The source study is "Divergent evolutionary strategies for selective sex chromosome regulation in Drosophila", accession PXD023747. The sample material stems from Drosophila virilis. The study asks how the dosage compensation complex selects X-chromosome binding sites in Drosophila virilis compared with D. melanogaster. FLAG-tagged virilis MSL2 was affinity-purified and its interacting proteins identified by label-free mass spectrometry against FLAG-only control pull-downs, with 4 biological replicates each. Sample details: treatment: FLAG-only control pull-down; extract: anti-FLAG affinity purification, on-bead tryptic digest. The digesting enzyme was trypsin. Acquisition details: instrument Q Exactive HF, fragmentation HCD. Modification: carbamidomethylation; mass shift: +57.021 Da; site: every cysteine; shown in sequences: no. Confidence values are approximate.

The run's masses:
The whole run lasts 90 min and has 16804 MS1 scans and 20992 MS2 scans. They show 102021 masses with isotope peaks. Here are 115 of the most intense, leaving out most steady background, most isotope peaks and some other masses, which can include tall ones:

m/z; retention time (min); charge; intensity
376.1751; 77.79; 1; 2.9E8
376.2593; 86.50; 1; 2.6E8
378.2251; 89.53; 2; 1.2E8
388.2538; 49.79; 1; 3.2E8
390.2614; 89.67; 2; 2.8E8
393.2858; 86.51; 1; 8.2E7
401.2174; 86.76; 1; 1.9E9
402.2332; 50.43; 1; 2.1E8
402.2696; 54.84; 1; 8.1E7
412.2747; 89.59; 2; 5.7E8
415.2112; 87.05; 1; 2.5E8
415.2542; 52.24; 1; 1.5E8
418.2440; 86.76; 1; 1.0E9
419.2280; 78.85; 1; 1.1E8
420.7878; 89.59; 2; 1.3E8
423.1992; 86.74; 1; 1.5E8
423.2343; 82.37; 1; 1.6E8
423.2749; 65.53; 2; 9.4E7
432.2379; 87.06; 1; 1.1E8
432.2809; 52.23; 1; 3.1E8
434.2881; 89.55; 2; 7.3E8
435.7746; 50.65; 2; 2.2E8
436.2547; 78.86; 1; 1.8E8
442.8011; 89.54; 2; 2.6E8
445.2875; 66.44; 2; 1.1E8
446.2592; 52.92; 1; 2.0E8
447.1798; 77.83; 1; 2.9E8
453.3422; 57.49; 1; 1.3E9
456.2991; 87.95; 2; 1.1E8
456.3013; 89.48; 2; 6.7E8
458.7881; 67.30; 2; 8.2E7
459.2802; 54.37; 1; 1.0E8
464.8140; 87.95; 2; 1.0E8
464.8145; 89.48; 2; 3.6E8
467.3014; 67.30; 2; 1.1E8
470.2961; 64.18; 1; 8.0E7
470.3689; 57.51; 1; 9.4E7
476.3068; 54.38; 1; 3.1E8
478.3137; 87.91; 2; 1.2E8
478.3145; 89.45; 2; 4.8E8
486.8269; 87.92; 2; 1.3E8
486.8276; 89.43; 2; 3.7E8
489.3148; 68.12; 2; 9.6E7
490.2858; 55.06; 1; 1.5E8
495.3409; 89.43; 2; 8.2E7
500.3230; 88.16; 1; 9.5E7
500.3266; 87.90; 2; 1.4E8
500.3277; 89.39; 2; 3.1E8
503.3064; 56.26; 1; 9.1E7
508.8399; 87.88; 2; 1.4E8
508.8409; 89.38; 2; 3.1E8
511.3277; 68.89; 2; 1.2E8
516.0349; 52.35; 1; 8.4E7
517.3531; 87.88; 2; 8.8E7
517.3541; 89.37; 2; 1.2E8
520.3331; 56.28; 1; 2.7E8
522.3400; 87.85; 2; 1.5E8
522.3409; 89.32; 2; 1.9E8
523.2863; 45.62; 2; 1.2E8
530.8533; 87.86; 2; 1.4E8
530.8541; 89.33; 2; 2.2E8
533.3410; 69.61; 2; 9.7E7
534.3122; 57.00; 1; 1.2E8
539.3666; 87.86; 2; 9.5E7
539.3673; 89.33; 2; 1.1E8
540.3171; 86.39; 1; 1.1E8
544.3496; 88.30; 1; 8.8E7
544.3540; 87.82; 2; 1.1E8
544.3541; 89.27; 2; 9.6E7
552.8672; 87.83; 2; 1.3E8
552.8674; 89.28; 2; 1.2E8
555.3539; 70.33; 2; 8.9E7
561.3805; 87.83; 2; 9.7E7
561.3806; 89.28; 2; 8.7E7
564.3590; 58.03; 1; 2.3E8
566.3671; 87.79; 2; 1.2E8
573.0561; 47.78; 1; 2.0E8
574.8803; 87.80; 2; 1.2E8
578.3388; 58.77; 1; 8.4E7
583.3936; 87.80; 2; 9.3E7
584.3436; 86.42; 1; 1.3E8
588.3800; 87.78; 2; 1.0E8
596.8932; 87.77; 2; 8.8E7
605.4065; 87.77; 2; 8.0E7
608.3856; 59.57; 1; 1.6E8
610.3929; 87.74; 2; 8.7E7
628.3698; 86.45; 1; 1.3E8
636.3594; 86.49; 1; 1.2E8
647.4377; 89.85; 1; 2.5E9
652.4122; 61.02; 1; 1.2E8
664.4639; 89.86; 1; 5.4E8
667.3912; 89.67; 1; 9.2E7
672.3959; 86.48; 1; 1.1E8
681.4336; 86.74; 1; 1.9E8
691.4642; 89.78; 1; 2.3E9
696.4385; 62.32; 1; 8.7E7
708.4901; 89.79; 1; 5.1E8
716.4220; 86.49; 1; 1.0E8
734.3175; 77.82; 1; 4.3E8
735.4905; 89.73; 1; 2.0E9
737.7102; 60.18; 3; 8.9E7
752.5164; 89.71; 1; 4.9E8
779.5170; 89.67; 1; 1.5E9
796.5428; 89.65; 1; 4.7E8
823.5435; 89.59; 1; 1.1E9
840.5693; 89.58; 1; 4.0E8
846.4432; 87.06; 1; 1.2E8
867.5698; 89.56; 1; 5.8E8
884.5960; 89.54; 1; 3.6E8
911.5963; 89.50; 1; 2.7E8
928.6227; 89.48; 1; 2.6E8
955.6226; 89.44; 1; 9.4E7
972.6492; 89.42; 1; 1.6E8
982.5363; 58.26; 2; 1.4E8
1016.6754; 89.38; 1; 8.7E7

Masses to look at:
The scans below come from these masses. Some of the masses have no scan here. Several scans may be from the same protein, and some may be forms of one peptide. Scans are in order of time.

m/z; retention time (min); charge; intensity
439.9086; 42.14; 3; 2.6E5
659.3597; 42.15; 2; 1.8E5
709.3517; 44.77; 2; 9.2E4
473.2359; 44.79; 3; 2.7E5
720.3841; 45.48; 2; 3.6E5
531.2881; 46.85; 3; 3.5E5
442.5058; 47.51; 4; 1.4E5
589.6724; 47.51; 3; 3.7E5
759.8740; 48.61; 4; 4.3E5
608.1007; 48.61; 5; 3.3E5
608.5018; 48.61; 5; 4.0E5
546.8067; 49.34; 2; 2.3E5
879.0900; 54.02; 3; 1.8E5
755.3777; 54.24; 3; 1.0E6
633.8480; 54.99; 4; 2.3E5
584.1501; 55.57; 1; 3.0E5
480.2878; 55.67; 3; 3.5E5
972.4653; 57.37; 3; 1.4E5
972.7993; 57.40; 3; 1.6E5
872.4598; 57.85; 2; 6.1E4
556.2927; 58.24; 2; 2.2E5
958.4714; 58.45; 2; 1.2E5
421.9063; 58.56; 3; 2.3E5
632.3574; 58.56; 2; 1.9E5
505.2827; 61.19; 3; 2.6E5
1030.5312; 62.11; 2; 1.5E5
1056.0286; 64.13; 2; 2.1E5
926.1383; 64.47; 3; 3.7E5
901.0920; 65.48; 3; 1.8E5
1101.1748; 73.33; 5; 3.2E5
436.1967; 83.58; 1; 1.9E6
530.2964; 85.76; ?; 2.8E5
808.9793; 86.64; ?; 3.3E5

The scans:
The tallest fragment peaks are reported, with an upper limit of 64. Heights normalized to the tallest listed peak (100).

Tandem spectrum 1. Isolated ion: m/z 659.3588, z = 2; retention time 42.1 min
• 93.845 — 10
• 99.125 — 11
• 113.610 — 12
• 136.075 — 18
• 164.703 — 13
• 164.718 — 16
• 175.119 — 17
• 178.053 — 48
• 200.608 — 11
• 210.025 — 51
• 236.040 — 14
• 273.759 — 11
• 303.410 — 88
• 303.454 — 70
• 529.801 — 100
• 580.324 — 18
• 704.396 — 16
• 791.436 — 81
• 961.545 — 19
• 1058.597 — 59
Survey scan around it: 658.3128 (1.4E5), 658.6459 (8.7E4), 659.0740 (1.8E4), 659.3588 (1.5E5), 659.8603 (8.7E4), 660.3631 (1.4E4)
Annotation:
y1	175.119
y8	791.436
y10	961.545
y11	1058.597
y11^2+	529.801
y12^2+	580.324
Candidate: SATPGISGSSAVKR (prob. 0.90)
From: Uncharacterized protein, isoform A (Dvir\GJ21743, B4LLN7)

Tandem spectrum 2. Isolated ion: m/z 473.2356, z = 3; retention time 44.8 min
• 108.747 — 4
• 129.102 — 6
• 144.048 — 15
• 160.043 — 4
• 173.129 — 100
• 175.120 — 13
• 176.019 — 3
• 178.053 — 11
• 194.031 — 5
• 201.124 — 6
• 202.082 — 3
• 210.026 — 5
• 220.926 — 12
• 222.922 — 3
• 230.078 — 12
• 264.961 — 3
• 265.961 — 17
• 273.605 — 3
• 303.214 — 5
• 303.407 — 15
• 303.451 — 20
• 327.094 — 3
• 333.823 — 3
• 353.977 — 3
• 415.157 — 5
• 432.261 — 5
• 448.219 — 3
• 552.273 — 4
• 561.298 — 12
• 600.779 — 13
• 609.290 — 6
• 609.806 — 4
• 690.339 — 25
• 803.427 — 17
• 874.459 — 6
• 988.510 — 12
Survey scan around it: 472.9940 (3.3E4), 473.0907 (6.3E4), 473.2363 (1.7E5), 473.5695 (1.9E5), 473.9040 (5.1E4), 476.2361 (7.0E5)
Annotation:
y1	175.120
y2	303.214
y3	432.261
y4	561.298
y5	690.339
y6	803.427
y7	874.459
y8	988.510
y9^2+	552.273
y10^2+	609.290
b2	201.124
y10-NH3^2+	600.779
a2	173.129
int(ND-CO)	202.082
int(ND)	230.078
int(NDNA)	415.157
Candidate: SLNDNALEEEKR (prob. 0.99)
From: Uncharacterized protein, isoform A (Dvir\GJ16712, B4M805)

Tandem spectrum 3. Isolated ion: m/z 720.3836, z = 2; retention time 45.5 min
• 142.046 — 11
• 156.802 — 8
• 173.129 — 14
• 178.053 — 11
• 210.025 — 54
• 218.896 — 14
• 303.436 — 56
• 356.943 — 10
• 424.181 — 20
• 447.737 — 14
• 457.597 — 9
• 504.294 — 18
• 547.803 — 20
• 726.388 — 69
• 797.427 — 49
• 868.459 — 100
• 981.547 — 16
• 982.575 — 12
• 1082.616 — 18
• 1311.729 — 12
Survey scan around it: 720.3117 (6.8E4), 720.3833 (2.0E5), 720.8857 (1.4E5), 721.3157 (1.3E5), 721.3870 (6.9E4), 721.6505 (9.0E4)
Annotation:
y7	726.388
y8	797.427
y9	868.459
y10	981.547
Candidate: QTQTIAAPASAQPR (prob. 0.90)
From: Uncharacterized protein, isoform A (Dvir\GJ12793, B4LI40)

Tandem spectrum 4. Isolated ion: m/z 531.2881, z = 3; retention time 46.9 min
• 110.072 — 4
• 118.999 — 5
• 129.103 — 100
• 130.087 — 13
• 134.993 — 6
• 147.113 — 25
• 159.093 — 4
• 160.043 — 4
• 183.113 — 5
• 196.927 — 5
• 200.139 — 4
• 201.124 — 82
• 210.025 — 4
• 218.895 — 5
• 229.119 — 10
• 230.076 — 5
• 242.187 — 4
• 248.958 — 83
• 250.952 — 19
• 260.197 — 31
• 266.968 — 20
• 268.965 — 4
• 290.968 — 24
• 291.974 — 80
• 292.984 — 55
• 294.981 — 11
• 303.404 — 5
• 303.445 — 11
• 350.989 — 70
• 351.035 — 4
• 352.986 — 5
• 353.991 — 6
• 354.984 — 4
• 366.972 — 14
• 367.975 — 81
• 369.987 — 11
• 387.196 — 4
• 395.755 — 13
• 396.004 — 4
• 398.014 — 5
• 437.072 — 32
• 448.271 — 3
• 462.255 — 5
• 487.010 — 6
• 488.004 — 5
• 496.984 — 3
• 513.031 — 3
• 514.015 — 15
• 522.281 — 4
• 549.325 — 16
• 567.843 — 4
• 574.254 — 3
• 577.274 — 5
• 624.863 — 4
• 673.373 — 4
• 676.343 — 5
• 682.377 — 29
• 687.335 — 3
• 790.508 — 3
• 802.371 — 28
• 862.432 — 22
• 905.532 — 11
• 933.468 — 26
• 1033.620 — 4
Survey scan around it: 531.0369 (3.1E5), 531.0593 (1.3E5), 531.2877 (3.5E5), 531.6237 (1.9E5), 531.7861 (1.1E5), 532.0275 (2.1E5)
Annotation:
y1	147.113
y2	260.197
y4	448.271
y5	549.325
y7	790.508
y7^2+	395.755
y8	905.532
y9	1033.620
y10^2+	567.843
y11^2+	624.863
y12^2+	682.377
b2	229.119
b6	687.335
b7	802.371
b9^2+	522.281
y1-H2O	129.103
y1-NH3	130.087
y2-H2O	242.187
y12-H2O^2+	673.373
a2	201.124
Candidate: DLDNTKDLKTTSLK (prob. 0.99)
From: Ankyrin repeat domain-containing protein 11 (Dvir\GJ11499, B4LGG5)

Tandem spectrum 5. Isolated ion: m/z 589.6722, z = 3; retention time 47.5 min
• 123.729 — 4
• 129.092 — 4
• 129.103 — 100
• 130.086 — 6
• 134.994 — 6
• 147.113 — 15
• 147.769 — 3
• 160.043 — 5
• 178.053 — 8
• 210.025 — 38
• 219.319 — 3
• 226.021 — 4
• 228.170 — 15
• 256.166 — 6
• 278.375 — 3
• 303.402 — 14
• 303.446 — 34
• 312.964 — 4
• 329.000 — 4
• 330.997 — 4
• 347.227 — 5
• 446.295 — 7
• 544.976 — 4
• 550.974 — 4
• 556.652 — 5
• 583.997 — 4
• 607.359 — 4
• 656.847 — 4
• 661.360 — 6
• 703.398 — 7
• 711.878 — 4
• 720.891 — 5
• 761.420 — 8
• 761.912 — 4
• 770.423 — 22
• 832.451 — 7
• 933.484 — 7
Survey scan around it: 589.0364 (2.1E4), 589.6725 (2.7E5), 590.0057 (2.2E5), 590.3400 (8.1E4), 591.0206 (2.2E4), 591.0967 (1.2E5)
Annotation:
y1	147.113
y3	347.227
y4	446.295
y7	703.398
y8	832.451
y9	933.484
y12^2+	656.847
y13^2+	720.891
y14^2+	770.423
y15^3+	556.652
b2	228.170
b12^2+	661.360
y1-H2O	129.103
y1-NH3	130.086
y13-H2O^2+	711.878
y14-H2O^2+	761.420
y14-NH3^2+	761.912
p-NH3^3+	583.997
Candidate: VKVKLEHTEAADVSIK (prob. 0.99)
From: H/ACA snoRNP protein NHP2 (Dvir\GJ11595, B4LFM7)

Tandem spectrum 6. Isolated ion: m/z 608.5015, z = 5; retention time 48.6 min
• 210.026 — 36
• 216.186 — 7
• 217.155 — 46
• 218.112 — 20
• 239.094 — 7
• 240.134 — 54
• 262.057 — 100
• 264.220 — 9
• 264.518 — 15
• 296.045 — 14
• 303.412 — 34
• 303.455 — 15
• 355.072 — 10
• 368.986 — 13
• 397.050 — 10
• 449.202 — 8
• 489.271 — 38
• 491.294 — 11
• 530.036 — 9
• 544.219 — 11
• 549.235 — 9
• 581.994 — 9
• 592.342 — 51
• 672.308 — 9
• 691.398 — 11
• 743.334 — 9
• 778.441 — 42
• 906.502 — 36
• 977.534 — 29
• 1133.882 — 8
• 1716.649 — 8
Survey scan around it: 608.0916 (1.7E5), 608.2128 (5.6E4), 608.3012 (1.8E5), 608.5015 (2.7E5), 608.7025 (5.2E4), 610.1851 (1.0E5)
Annotation:
y4	491.294
y5	592.342
y6	691.398
y7	778.441
y8	906.502
y9	977.534
y9^2+	489.271
b6	672.308
b2-H2O	240.134
Candidate: EKPSTEESTTDGKNAEQNIAQSVTSTKR at M+2 (prob. 0.85); none of these (prob. 0.15)
From: Ankyrin repeat domain-containing protein 11 (Dvir\GJ11499, B4LGG5)

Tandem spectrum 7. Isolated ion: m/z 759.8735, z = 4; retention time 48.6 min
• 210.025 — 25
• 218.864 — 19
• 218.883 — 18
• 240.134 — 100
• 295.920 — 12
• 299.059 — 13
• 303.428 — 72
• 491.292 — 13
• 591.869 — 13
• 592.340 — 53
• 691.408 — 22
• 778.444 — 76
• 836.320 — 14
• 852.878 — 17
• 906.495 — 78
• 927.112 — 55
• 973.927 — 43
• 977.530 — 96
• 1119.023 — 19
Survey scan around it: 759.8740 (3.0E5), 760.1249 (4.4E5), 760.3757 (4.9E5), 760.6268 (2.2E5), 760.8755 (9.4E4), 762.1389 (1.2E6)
Annotation:
y4	491.292
y5	592.340
y6	691.408
y7	778.444
y8	906.495
y9	977.530
y26^3+	927.112
b16^2+	852.878
b18^2+	973.927
b2-H2O	240.134
Candidate: EKPSTEESTTDGKNAEQNIAQSVTSTKR (prob. 0.90)
From: Ankyrin repeat domain-containing protein 11 (Dvir\GJ11499, B4LGG5)

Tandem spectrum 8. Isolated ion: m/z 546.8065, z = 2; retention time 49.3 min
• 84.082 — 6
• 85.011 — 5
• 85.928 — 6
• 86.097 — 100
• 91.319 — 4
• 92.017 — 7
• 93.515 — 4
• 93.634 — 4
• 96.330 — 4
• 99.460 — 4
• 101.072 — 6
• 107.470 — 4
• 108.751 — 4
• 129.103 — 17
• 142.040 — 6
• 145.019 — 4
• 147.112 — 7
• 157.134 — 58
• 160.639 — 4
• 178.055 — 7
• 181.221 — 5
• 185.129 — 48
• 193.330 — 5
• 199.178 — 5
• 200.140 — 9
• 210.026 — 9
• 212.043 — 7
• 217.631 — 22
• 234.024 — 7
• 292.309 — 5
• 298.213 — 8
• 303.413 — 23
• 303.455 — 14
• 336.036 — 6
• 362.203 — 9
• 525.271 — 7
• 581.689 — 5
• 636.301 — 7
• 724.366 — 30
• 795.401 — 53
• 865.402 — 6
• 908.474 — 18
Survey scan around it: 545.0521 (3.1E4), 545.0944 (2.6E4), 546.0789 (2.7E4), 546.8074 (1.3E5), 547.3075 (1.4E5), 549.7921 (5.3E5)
Annotation:
y1	147.112
y4	362.203
y5	525.271
y7	724.366
y8	795.401
y9	908.474
b2	185.129
b3	298.213
y1-H2O	129.103
y2-H2O	200.140
y6-NH3	636.301
a2	157.134
imm(K-NH3)	84.082
imm(L/I)	86.097
imm(Q)	101.072
Candidate: ALIAAQYSGAK (prob. 0.99)
From: Elongation factor 1-gamma (Dvir\GJ14227, B4MBU9)

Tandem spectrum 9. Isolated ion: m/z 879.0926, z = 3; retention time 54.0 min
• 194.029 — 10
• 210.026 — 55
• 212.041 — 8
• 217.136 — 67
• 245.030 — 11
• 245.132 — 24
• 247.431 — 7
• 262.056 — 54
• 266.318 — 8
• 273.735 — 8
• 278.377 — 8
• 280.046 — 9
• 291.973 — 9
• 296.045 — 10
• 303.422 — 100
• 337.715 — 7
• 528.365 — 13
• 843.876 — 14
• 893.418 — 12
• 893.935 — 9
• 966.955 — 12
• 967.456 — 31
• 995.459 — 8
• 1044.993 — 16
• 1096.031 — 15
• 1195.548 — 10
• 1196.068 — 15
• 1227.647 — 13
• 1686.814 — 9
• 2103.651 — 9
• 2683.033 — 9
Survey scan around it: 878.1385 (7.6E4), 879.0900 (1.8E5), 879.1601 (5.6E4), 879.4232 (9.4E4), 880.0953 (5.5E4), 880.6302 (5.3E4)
Annotation:
y4	528.365
y10	1227.647
y14^2+	843.876
y15^2+	893.418
y16^2+	966.955
y18^2+	1044.993
y21^2+	1195.548
b2	245.132
a2	217.136
y16^2+ 13C	967.456
Candidate: MIEATGVFVNDDDNDENINPKKR at M+1 (prob. 0.90)
From: Uncharacterized protein, isoform A (Dvir\GJ16712, B4M805)

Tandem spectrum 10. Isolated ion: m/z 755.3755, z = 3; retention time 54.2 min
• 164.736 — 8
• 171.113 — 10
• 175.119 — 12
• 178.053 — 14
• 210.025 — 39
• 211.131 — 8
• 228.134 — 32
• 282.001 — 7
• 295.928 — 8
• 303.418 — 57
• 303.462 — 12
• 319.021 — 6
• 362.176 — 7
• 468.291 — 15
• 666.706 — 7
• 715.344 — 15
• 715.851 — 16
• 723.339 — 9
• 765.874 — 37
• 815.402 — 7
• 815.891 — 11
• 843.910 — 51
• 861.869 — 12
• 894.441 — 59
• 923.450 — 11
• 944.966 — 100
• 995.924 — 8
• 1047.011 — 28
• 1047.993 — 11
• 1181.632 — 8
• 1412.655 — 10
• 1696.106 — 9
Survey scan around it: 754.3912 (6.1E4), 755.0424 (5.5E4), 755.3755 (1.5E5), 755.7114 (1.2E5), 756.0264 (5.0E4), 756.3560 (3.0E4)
Annotation:
y1	175.119
y13^2+	715.344
y14^2+	765.874
y15^2+	815.402
y16^2+	843.910
y17^2+	894.441
y18^2+	944.966
y20^2+	1047.011
b2	171.113
b3	228.134
y13-NH3	1412.655
y13^2+ 13C	715.851
Candidate: GIGFTTGVTPARPSSNTPMSER at M+1 (prob. 0.90)
From: Ankyrin repeat domain-containing protein 11 (Dvir\GJ11499, B4LGG5)

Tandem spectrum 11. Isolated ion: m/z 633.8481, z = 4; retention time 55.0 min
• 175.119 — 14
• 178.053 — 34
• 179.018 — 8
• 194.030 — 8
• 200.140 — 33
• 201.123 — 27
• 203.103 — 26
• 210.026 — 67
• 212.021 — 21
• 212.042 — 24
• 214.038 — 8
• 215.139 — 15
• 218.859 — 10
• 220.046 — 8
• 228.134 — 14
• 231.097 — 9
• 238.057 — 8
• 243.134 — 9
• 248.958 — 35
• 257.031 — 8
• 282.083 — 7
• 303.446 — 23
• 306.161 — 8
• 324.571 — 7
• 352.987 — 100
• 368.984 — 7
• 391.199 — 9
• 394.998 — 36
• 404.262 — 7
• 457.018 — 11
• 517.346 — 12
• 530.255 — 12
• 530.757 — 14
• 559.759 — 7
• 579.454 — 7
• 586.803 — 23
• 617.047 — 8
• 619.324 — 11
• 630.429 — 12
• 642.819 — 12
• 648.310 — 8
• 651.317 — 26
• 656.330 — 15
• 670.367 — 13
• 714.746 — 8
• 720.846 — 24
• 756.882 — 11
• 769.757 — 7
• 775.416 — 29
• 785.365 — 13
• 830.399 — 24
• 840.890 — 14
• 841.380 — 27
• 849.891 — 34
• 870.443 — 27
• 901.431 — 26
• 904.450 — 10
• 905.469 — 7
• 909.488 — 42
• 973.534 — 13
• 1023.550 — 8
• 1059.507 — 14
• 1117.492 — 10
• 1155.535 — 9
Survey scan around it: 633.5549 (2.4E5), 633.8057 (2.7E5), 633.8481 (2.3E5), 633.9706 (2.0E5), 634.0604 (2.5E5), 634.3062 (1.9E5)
Annotation:
y1	175.119
y3	404.262
y4	517.346
y5	630.429
y15^2+	909.488
y16^2+	973.534
b2	228.134
b3	391.199
b15^2+	870.443
a2	200.140
Candidate: NLYPVKPRPPQGYNDYLLTKR (prob. 0.90)
From: Ankyrin repeat domain-containing protein 11 (Dvir\GJ11499, B4LGG5)

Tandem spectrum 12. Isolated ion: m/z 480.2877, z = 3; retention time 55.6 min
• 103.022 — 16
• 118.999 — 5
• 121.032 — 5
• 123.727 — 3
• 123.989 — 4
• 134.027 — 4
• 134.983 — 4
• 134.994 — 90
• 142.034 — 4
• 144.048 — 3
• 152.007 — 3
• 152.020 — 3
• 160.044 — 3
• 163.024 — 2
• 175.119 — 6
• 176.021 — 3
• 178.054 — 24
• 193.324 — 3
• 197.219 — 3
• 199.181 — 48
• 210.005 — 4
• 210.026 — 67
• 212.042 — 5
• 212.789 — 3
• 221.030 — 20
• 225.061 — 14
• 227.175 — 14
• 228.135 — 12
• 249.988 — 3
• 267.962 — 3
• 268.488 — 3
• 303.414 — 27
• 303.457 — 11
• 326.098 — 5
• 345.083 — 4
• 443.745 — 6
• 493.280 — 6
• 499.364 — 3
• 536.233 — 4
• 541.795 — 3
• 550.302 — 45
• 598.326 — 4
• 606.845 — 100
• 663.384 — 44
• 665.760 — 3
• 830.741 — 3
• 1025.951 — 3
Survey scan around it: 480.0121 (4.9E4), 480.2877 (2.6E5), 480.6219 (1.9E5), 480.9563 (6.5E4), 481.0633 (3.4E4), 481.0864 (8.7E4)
Annotation:
y1	175.119
y7^2+	443.745
y8^2+	493.280
y9^2+	550.302
y10^2+	606.845
y11^2+	663.384
b2	227.175
y10-NH3^2+	598.326
a2	199.181
int(IN)	228.135
Candidate: ILINVNLEAQRR (prob. 0.98)
From: Uncharacterized protein, isoform A (Dvir\GJ16712, B4M805)

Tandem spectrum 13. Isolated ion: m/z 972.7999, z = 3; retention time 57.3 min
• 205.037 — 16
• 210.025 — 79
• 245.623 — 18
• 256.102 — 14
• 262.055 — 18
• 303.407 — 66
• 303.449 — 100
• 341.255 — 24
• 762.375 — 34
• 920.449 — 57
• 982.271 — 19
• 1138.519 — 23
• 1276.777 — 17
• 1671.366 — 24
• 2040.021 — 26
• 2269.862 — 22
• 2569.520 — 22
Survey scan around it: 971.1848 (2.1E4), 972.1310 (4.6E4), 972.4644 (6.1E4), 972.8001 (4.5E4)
Annotation:
y7	762.375
y9	920.449
y11	1138.519
b3	341.255
Candidate: KLVPLDYDDNISNSTTSMSASQTAAER at M+2 (prob. 0.60); none of these (prob. 0.40)
From: Uncharacterized protein, isoform A (Dvir\GJ16712, B4M805), if the peptide is right

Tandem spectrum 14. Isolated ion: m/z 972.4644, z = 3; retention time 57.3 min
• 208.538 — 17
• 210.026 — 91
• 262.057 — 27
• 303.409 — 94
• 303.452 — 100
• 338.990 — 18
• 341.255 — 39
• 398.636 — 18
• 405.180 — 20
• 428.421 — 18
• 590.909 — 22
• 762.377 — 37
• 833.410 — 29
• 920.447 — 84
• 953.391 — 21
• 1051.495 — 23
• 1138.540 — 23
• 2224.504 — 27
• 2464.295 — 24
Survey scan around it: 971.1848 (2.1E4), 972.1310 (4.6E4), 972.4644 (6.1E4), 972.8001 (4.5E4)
Annotation:
y7	762.377
y8	833.410
y9	920.447
y10	1051.495
b3	341.255
Candidate: KLVPLDYDDNISNSTTSMSASQTAAER at M+1 (prob. 0.55); none of these (prob. 0.45)
From: Uncharacterized protein, isoform A (Dvir\GJ16712, B4M805), if the peptide is right

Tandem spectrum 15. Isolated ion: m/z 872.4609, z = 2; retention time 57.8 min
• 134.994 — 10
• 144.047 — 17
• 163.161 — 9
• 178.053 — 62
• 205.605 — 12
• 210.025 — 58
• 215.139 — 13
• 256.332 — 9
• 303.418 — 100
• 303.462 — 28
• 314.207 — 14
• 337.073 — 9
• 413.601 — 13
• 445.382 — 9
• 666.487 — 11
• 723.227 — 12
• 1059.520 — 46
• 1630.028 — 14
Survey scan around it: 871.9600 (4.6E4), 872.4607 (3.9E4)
Annotation:
y9	1059.520
b2	215.139
b3	314.207
Candidate: TIVVEAAPNVENPSFR at M+1 (prob. 0.60); none of these (prob. 0.40)
From: Myosin-IA (Dvir\GJ10423, B4LTG9), if the peptide is right

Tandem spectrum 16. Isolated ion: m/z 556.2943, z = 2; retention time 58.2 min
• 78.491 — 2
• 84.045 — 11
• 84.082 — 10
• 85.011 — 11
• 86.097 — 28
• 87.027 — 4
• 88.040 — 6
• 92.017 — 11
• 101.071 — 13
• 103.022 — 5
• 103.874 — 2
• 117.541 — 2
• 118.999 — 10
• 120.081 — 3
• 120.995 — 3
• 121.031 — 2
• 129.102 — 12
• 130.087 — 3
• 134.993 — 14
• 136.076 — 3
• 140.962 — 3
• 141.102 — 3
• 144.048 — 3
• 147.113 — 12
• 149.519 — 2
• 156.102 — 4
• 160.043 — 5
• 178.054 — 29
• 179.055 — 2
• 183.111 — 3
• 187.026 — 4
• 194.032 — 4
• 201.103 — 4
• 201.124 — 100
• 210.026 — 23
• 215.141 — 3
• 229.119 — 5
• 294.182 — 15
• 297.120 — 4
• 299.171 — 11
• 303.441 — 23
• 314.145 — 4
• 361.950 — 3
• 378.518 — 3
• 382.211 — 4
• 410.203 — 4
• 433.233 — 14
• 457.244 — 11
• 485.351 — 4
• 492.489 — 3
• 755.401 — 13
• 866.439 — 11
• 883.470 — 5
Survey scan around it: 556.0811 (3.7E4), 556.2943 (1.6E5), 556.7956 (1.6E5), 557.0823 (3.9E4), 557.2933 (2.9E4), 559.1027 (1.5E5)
Annotation:
y1	147.113
y2	294.182
y3	457.244
y7	883.470
b2	229.119
y1-H2O	129.102
y1-NH3	130.087
y7-NH3	866.439
b4-H2O	410.203
a1	88.040
a2	201.124
int(ANL)	299.171
int(QAN)	314.145
imm(Q-NH3)	84.045
imm(K-NH3)	84.082
imm(L/I)	86.097
imm(Q)	101.071
imm(F)	120.081
imm(Y)	136.076
Candidate: DIQANLYFK (prob. 0.85); none of these (prob. 0.15)
From: Uncharacterized protein, isoform A (Dvir\GJ12793, B4LI40)

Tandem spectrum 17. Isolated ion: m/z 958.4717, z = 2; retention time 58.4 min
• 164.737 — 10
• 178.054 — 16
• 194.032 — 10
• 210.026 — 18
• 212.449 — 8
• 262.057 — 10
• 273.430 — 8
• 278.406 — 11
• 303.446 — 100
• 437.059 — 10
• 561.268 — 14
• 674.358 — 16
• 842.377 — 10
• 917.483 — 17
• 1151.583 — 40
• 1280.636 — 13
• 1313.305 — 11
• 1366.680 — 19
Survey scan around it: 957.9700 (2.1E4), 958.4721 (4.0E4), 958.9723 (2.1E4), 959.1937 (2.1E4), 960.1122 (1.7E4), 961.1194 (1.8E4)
Annotation:
y5	561.268
y6	674.358
y9	917.483
y11	1151.583
y13	1366.680
Candidate: YGLSQSQSFSGVLGQSNR at M+1 (prob. 0.90)
From: Uncharacterized protein (Dvir\GJ16572, B4M6V0)

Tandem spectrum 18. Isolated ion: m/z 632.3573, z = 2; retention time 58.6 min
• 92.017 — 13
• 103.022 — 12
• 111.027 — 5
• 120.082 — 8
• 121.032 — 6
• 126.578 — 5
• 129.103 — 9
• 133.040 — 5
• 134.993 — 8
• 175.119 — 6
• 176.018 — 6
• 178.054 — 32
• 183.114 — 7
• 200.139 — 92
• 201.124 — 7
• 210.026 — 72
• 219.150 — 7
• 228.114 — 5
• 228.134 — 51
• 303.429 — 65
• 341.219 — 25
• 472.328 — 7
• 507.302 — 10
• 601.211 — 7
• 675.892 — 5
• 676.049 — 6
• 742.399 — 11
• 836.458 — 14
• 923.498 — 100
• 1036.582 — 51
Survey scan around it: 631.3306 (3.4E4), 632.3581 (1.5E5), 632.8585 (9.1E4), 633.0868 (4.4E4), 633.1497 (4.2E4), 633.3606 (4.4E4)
Annotation:
y1	175.119
y4	507.302
y7	836.458
y8	923.498
y9	1036.582
b2	228.134
b3	341.219
a2	200.139
int(IS-H2O)	183.114
int(IS)	201.124
imm(F)	120.082
Candidate: NLISSEIGKFR (prob. 0.99)
From: Uncharacterized protein, isoform A (Dvir\GJ16712, B4M805)

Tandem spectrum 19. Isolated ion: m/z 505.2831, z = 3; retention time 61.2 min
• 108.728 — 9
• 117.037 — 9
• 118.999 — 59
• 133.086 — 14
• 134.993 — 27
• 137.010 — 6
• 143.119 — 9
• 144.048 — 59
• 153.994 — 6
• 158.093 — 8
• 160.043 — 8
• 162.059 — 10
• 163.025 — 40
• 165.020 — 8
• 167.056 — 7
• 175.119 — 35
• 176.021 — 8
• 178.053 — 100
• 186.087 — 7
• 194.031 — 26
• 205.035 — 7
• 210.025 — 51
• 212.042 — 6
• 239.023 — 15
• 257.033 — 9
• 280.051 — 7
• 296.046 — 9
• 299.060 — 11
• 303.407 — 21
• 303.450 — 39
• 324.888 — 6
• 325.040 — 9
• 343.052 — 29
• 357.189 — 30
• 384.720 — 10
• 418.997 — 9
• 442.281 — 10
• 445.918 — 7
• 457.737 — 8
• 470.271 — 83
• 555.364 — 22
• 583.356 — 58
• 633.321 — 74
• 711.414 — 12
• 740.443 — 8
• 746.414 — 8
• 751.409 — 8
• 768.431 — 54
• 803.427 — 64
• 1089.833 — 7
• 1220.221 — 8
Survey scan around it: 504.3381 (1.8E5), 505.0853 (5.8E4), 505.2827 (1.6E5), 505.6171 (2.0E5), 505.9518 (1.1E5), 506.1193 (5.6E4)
Annotation:
y1	175.119
y5	633.321
y7	803.427
b3	357.189
b4	470.271
b5	583.356
b6	711.414
b7	768.431
b7^2+	384.720
y1-NH3	158.093
y8-NH3^2+	457.737
b7-NH3	751.409
a4	442.281
a5	555.364
a7	740.443
Candidate: RAELLQGLESLER (prob. 0.99)
From: Uncharacterized protein, isoform A (Dvir\GJ12793, B4LI40)

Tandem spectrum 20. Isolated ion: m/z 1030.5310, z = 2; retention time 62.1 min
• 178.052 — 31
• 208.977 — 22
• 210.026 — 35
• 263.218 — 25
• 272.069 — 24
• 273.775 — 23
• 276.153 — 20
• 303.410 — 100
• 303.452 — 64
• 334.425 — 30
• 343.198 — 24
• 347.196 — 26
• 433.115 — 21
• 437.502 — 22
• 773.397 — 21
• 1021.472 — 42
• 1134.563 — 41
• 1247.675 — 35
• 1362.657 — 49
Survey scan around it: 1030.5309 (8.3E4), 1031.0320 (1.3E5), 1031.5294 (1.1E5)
Annotation:
y2	276.153
y3	347.196
y10	1021.472
y11	1134.563
y13	1362.657
b3	343.198
Candidate: TLQNQLDLLTDSNASVAEK (prob. 0.90)
From: DNA topoisomerase I (Dvir\GJ16891, B4M707)

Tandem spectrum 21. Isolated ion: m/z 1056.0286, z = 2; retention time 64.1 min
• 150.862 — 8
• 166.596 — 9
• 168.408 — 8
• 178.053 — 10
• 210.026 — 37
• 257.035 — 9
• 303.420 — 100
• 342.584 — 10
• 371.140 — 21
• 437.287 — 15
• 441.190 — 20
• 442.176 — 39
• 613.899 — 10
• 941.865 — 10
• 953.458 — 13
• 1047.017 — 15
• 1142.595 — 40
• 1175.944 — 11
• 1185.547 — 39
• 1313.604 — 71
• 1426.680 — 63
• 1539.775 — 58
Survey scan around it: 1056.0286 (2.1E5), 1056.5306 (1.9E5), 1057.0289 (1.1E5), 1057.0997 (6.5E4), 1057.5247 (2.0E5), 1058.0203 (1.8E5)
Annotation:
y9	953.458
y11	1185.547
y12	1313.604
y13	1426.680
y14	1539.775
b3-NH3	371.140
b4-H2O	441.190
b4-NH3	442.176
p-H2O^2+	1047.017
Candidate: QQMALLIQMTATSSTETTR (prob. 0.90)
From: Ankyrin repeat domain-containing protein 11 (Dvir\GJ11499, B4LGG5)

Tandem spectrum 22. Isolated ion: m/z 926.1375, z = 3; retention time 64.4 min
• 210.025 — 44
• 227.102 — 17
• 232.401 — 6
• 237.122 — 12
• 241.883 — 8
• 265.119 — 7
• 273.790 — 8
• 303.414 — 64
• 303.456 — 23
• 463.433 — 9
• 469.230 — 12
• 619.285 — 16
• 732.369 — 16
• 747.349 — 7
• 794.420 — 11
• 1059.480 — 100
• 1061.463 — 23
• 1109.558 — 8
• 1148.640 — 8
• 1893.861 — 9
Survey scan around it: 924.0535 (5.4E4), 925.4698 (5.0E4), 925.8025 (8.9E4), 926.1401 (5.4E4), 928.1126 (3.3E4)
Annotation:
y5	619.285
y6	732.369
y9	1059.480
b2	265.119
b10	1148.640
a2	237.122
int(PEIE)	469.230
Candidate: TYLLNKNVTTPEIEVPDDIPESMR at M+2 (prob. 0.60); none of these (prob. 0.40)
From: Ankyrin repeat domain-containing protein 11 (Dvir\GJ11499, B4LGG5), if the peptide is right

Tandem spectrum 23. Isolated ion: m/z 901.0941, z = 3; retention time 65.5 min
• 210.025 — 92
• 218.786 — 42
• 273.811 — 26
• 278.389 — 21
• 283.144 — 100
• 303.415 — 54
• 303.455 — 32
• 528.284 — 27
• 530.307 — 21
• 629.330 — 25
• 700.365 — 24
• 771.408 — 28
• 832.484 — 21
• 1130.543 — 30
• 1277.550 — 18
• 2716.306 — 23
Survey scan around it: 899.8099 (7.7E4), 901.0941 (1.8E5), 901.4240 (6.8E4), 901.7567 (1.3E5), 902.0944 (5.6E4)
Annotation:
y4	528.284
y5	629.330
y6	700.365
y7	771.408
y10	1130.543
a2	283.144
Candidate: FYYDGKPLELSEETEEAATFYAK (prob. 0.60); none of these (prob. 0.40)
From: DNA topoisomerase I (Dvir\GJ16891, B4M707), if the peptide is right

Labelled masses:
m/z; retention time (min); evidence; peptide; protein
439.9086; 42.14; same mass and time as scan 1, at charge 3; SATPGISGSSAVKR; Uncharacterized protein, isoform A (B4LLN7)
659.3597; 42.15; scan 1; SATPGISGSSAVKR; Uncharacterized protein, isoform A (B4LLN7)
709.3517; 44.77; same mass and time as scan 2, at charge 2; SLNDNALEEEKR; Uncharacterized protein, isoform A (B4M805)
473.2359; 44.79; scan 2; SLNDNALEEEKR; Uncharacterized protein, isoform A (B4M805)
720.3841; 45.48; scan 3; QTQTIAAPASAQPR; Uncharacterized protein, isoform A (B4LI40)
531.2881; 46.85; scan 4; DLDNTKDLKTTSLK; Ankyrin repeat domain-containing protein 11 (B4LGG5)
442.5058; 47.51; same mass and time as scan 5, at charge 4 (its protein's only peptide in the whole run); VKVKLEHTEAADVSIK; H/ACA snoRNP protein NHP2 (B4LFM7) (rests on one peptide)
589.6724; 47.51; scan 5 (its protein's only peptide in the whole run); VKVKLEHTEAADVSIK; H/ACA snoRNP protein NHP2 (B4LFM7) (rests on one peptide)
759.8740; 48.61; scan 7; EKPSTEESTTDGKNAEQNIAQSVTSTKR; Ankyrin repeat domain-containing protein 11 (B4LGG5)
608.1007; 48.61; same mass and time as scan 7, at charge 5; EKPSTEESTTDGKNAEQNIAQSVTSTKR; Ankyrin repeat domain-containing protein 11 (B4LGG5)
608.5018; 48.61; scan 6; EKPSTEESTTDGKNAEQNIAQSVTSTKR at M+2; Ankyrin repeat domain-containing protein 11 (B4LGG5)
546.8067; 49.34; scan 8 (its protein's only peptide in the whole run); ALIAAQYSGAK; Elongation factor 1-gamma (B4MBU9) (rests on one peptide)
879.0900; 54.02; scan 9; MIEATGVFVNDDDNDENINPKKR at M+1; Uncharacterized protein, isoform A (B4M805)
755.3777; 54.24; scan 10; GIGFTTGVTPARPSSNTPMSER at M+1; Ankyrin repeat domain-containing protein 11 (B4LGG5)
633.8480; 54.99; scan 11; NLYPVKPRPPQGYNDYLLTKR; Ankyrin repeat domain-containing protein 11 (B4LGG5)
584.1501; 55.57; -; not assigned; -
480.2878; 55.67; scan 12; ILINVNLEAQRR; Uncharacterized protein, isoform A (B4M805)
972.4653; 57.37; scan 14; KLVPLDYDDNISNSTTSMSASQTAAER at M+1 (uncertain); Uncharacterized protein, isoform A (B4M805), if the peptide is right
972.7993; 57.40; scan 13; KLVPLDYDDNISNSTTSMSASQTAAER at M+2 (uncertain); Uncharacterized protein, isoform A (B4M805), if the peptide is right
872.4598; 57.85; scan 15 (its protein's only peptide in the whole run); TIVVEAAPNVENPSFR at M+1 (uncertain); Myosin-IA (B4LTG9), if the peptide is right (rests on one peptide)
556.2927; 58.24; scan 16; DIQANLYFK; Uncharacterized protein, isoform A (B4LI40)
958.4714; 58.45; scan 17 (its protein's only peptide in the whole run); YGLSQSQSFSGVLGQSNR at M+1; Uncharacterized protein (B4M6V0) (rests on one peptide)
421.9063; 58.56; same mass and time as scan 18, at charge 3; NLISSEIGKFR; Uncharacterized protein, isoform A (B4M805)
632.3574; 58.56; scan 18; NLISSEIGKFR; Uncharacterized protein, isoform A (B4M805)
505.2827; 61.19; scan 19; RAELLQGLESLER; Uncharacterized protein, isoform A (B4LI40)
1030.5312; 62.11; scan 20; TLQNQLDLLTDSNASVAEK; DNA topoisomerase I (B4M707)
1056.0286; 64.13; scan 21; QQMALLIQMTATSSTETTR; Ankyrin repeat domain-containing protein 11 (B4LGG5)
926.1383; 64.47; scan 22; TYLLNKNVTTPEIEVPDDIPESMR at M+2 (uncertain); Ankyrin repeat domain-containing protein 11 (B4LGG5), if the peptide is right
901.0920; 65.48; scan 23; FYYDGKPLELSEETEEAATFYAK (uncertain); DNA topoisomerase I (B4M707), if the peptide is right
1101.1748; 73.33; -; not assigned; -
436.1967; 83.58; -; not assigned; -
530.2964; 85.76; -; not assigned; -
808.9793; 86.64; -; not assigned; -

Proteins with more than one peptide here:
- Scans 2, 9, 12 and 18: 4 peptides of Uncharacterized protein, isoform A (Dvir\GJ16712, B4M805). These scans cover residues 211-233, 593-604 and 768-790 of its 1032 residues. Scans 13 and 14 may belong here too.
- Scans 3, 16 and 19: 3 peptides of Uncharacterized protein, isoform A (Dvir\GJ12793, B4LI40). These scans cover residues 95-103, 547-560 and 882-894 of its 964 residues.
- Scans 4, 6, 7, 10, 11 and 21: 5 peptides of Ankyrin repeat domain-containing protein 11 (Dvir\GJ11499, B4LGG5). These scans cover residues 8-48, 79-106, 129-142 and 438-458 of its 641 residues. Scan 22 may belong here too.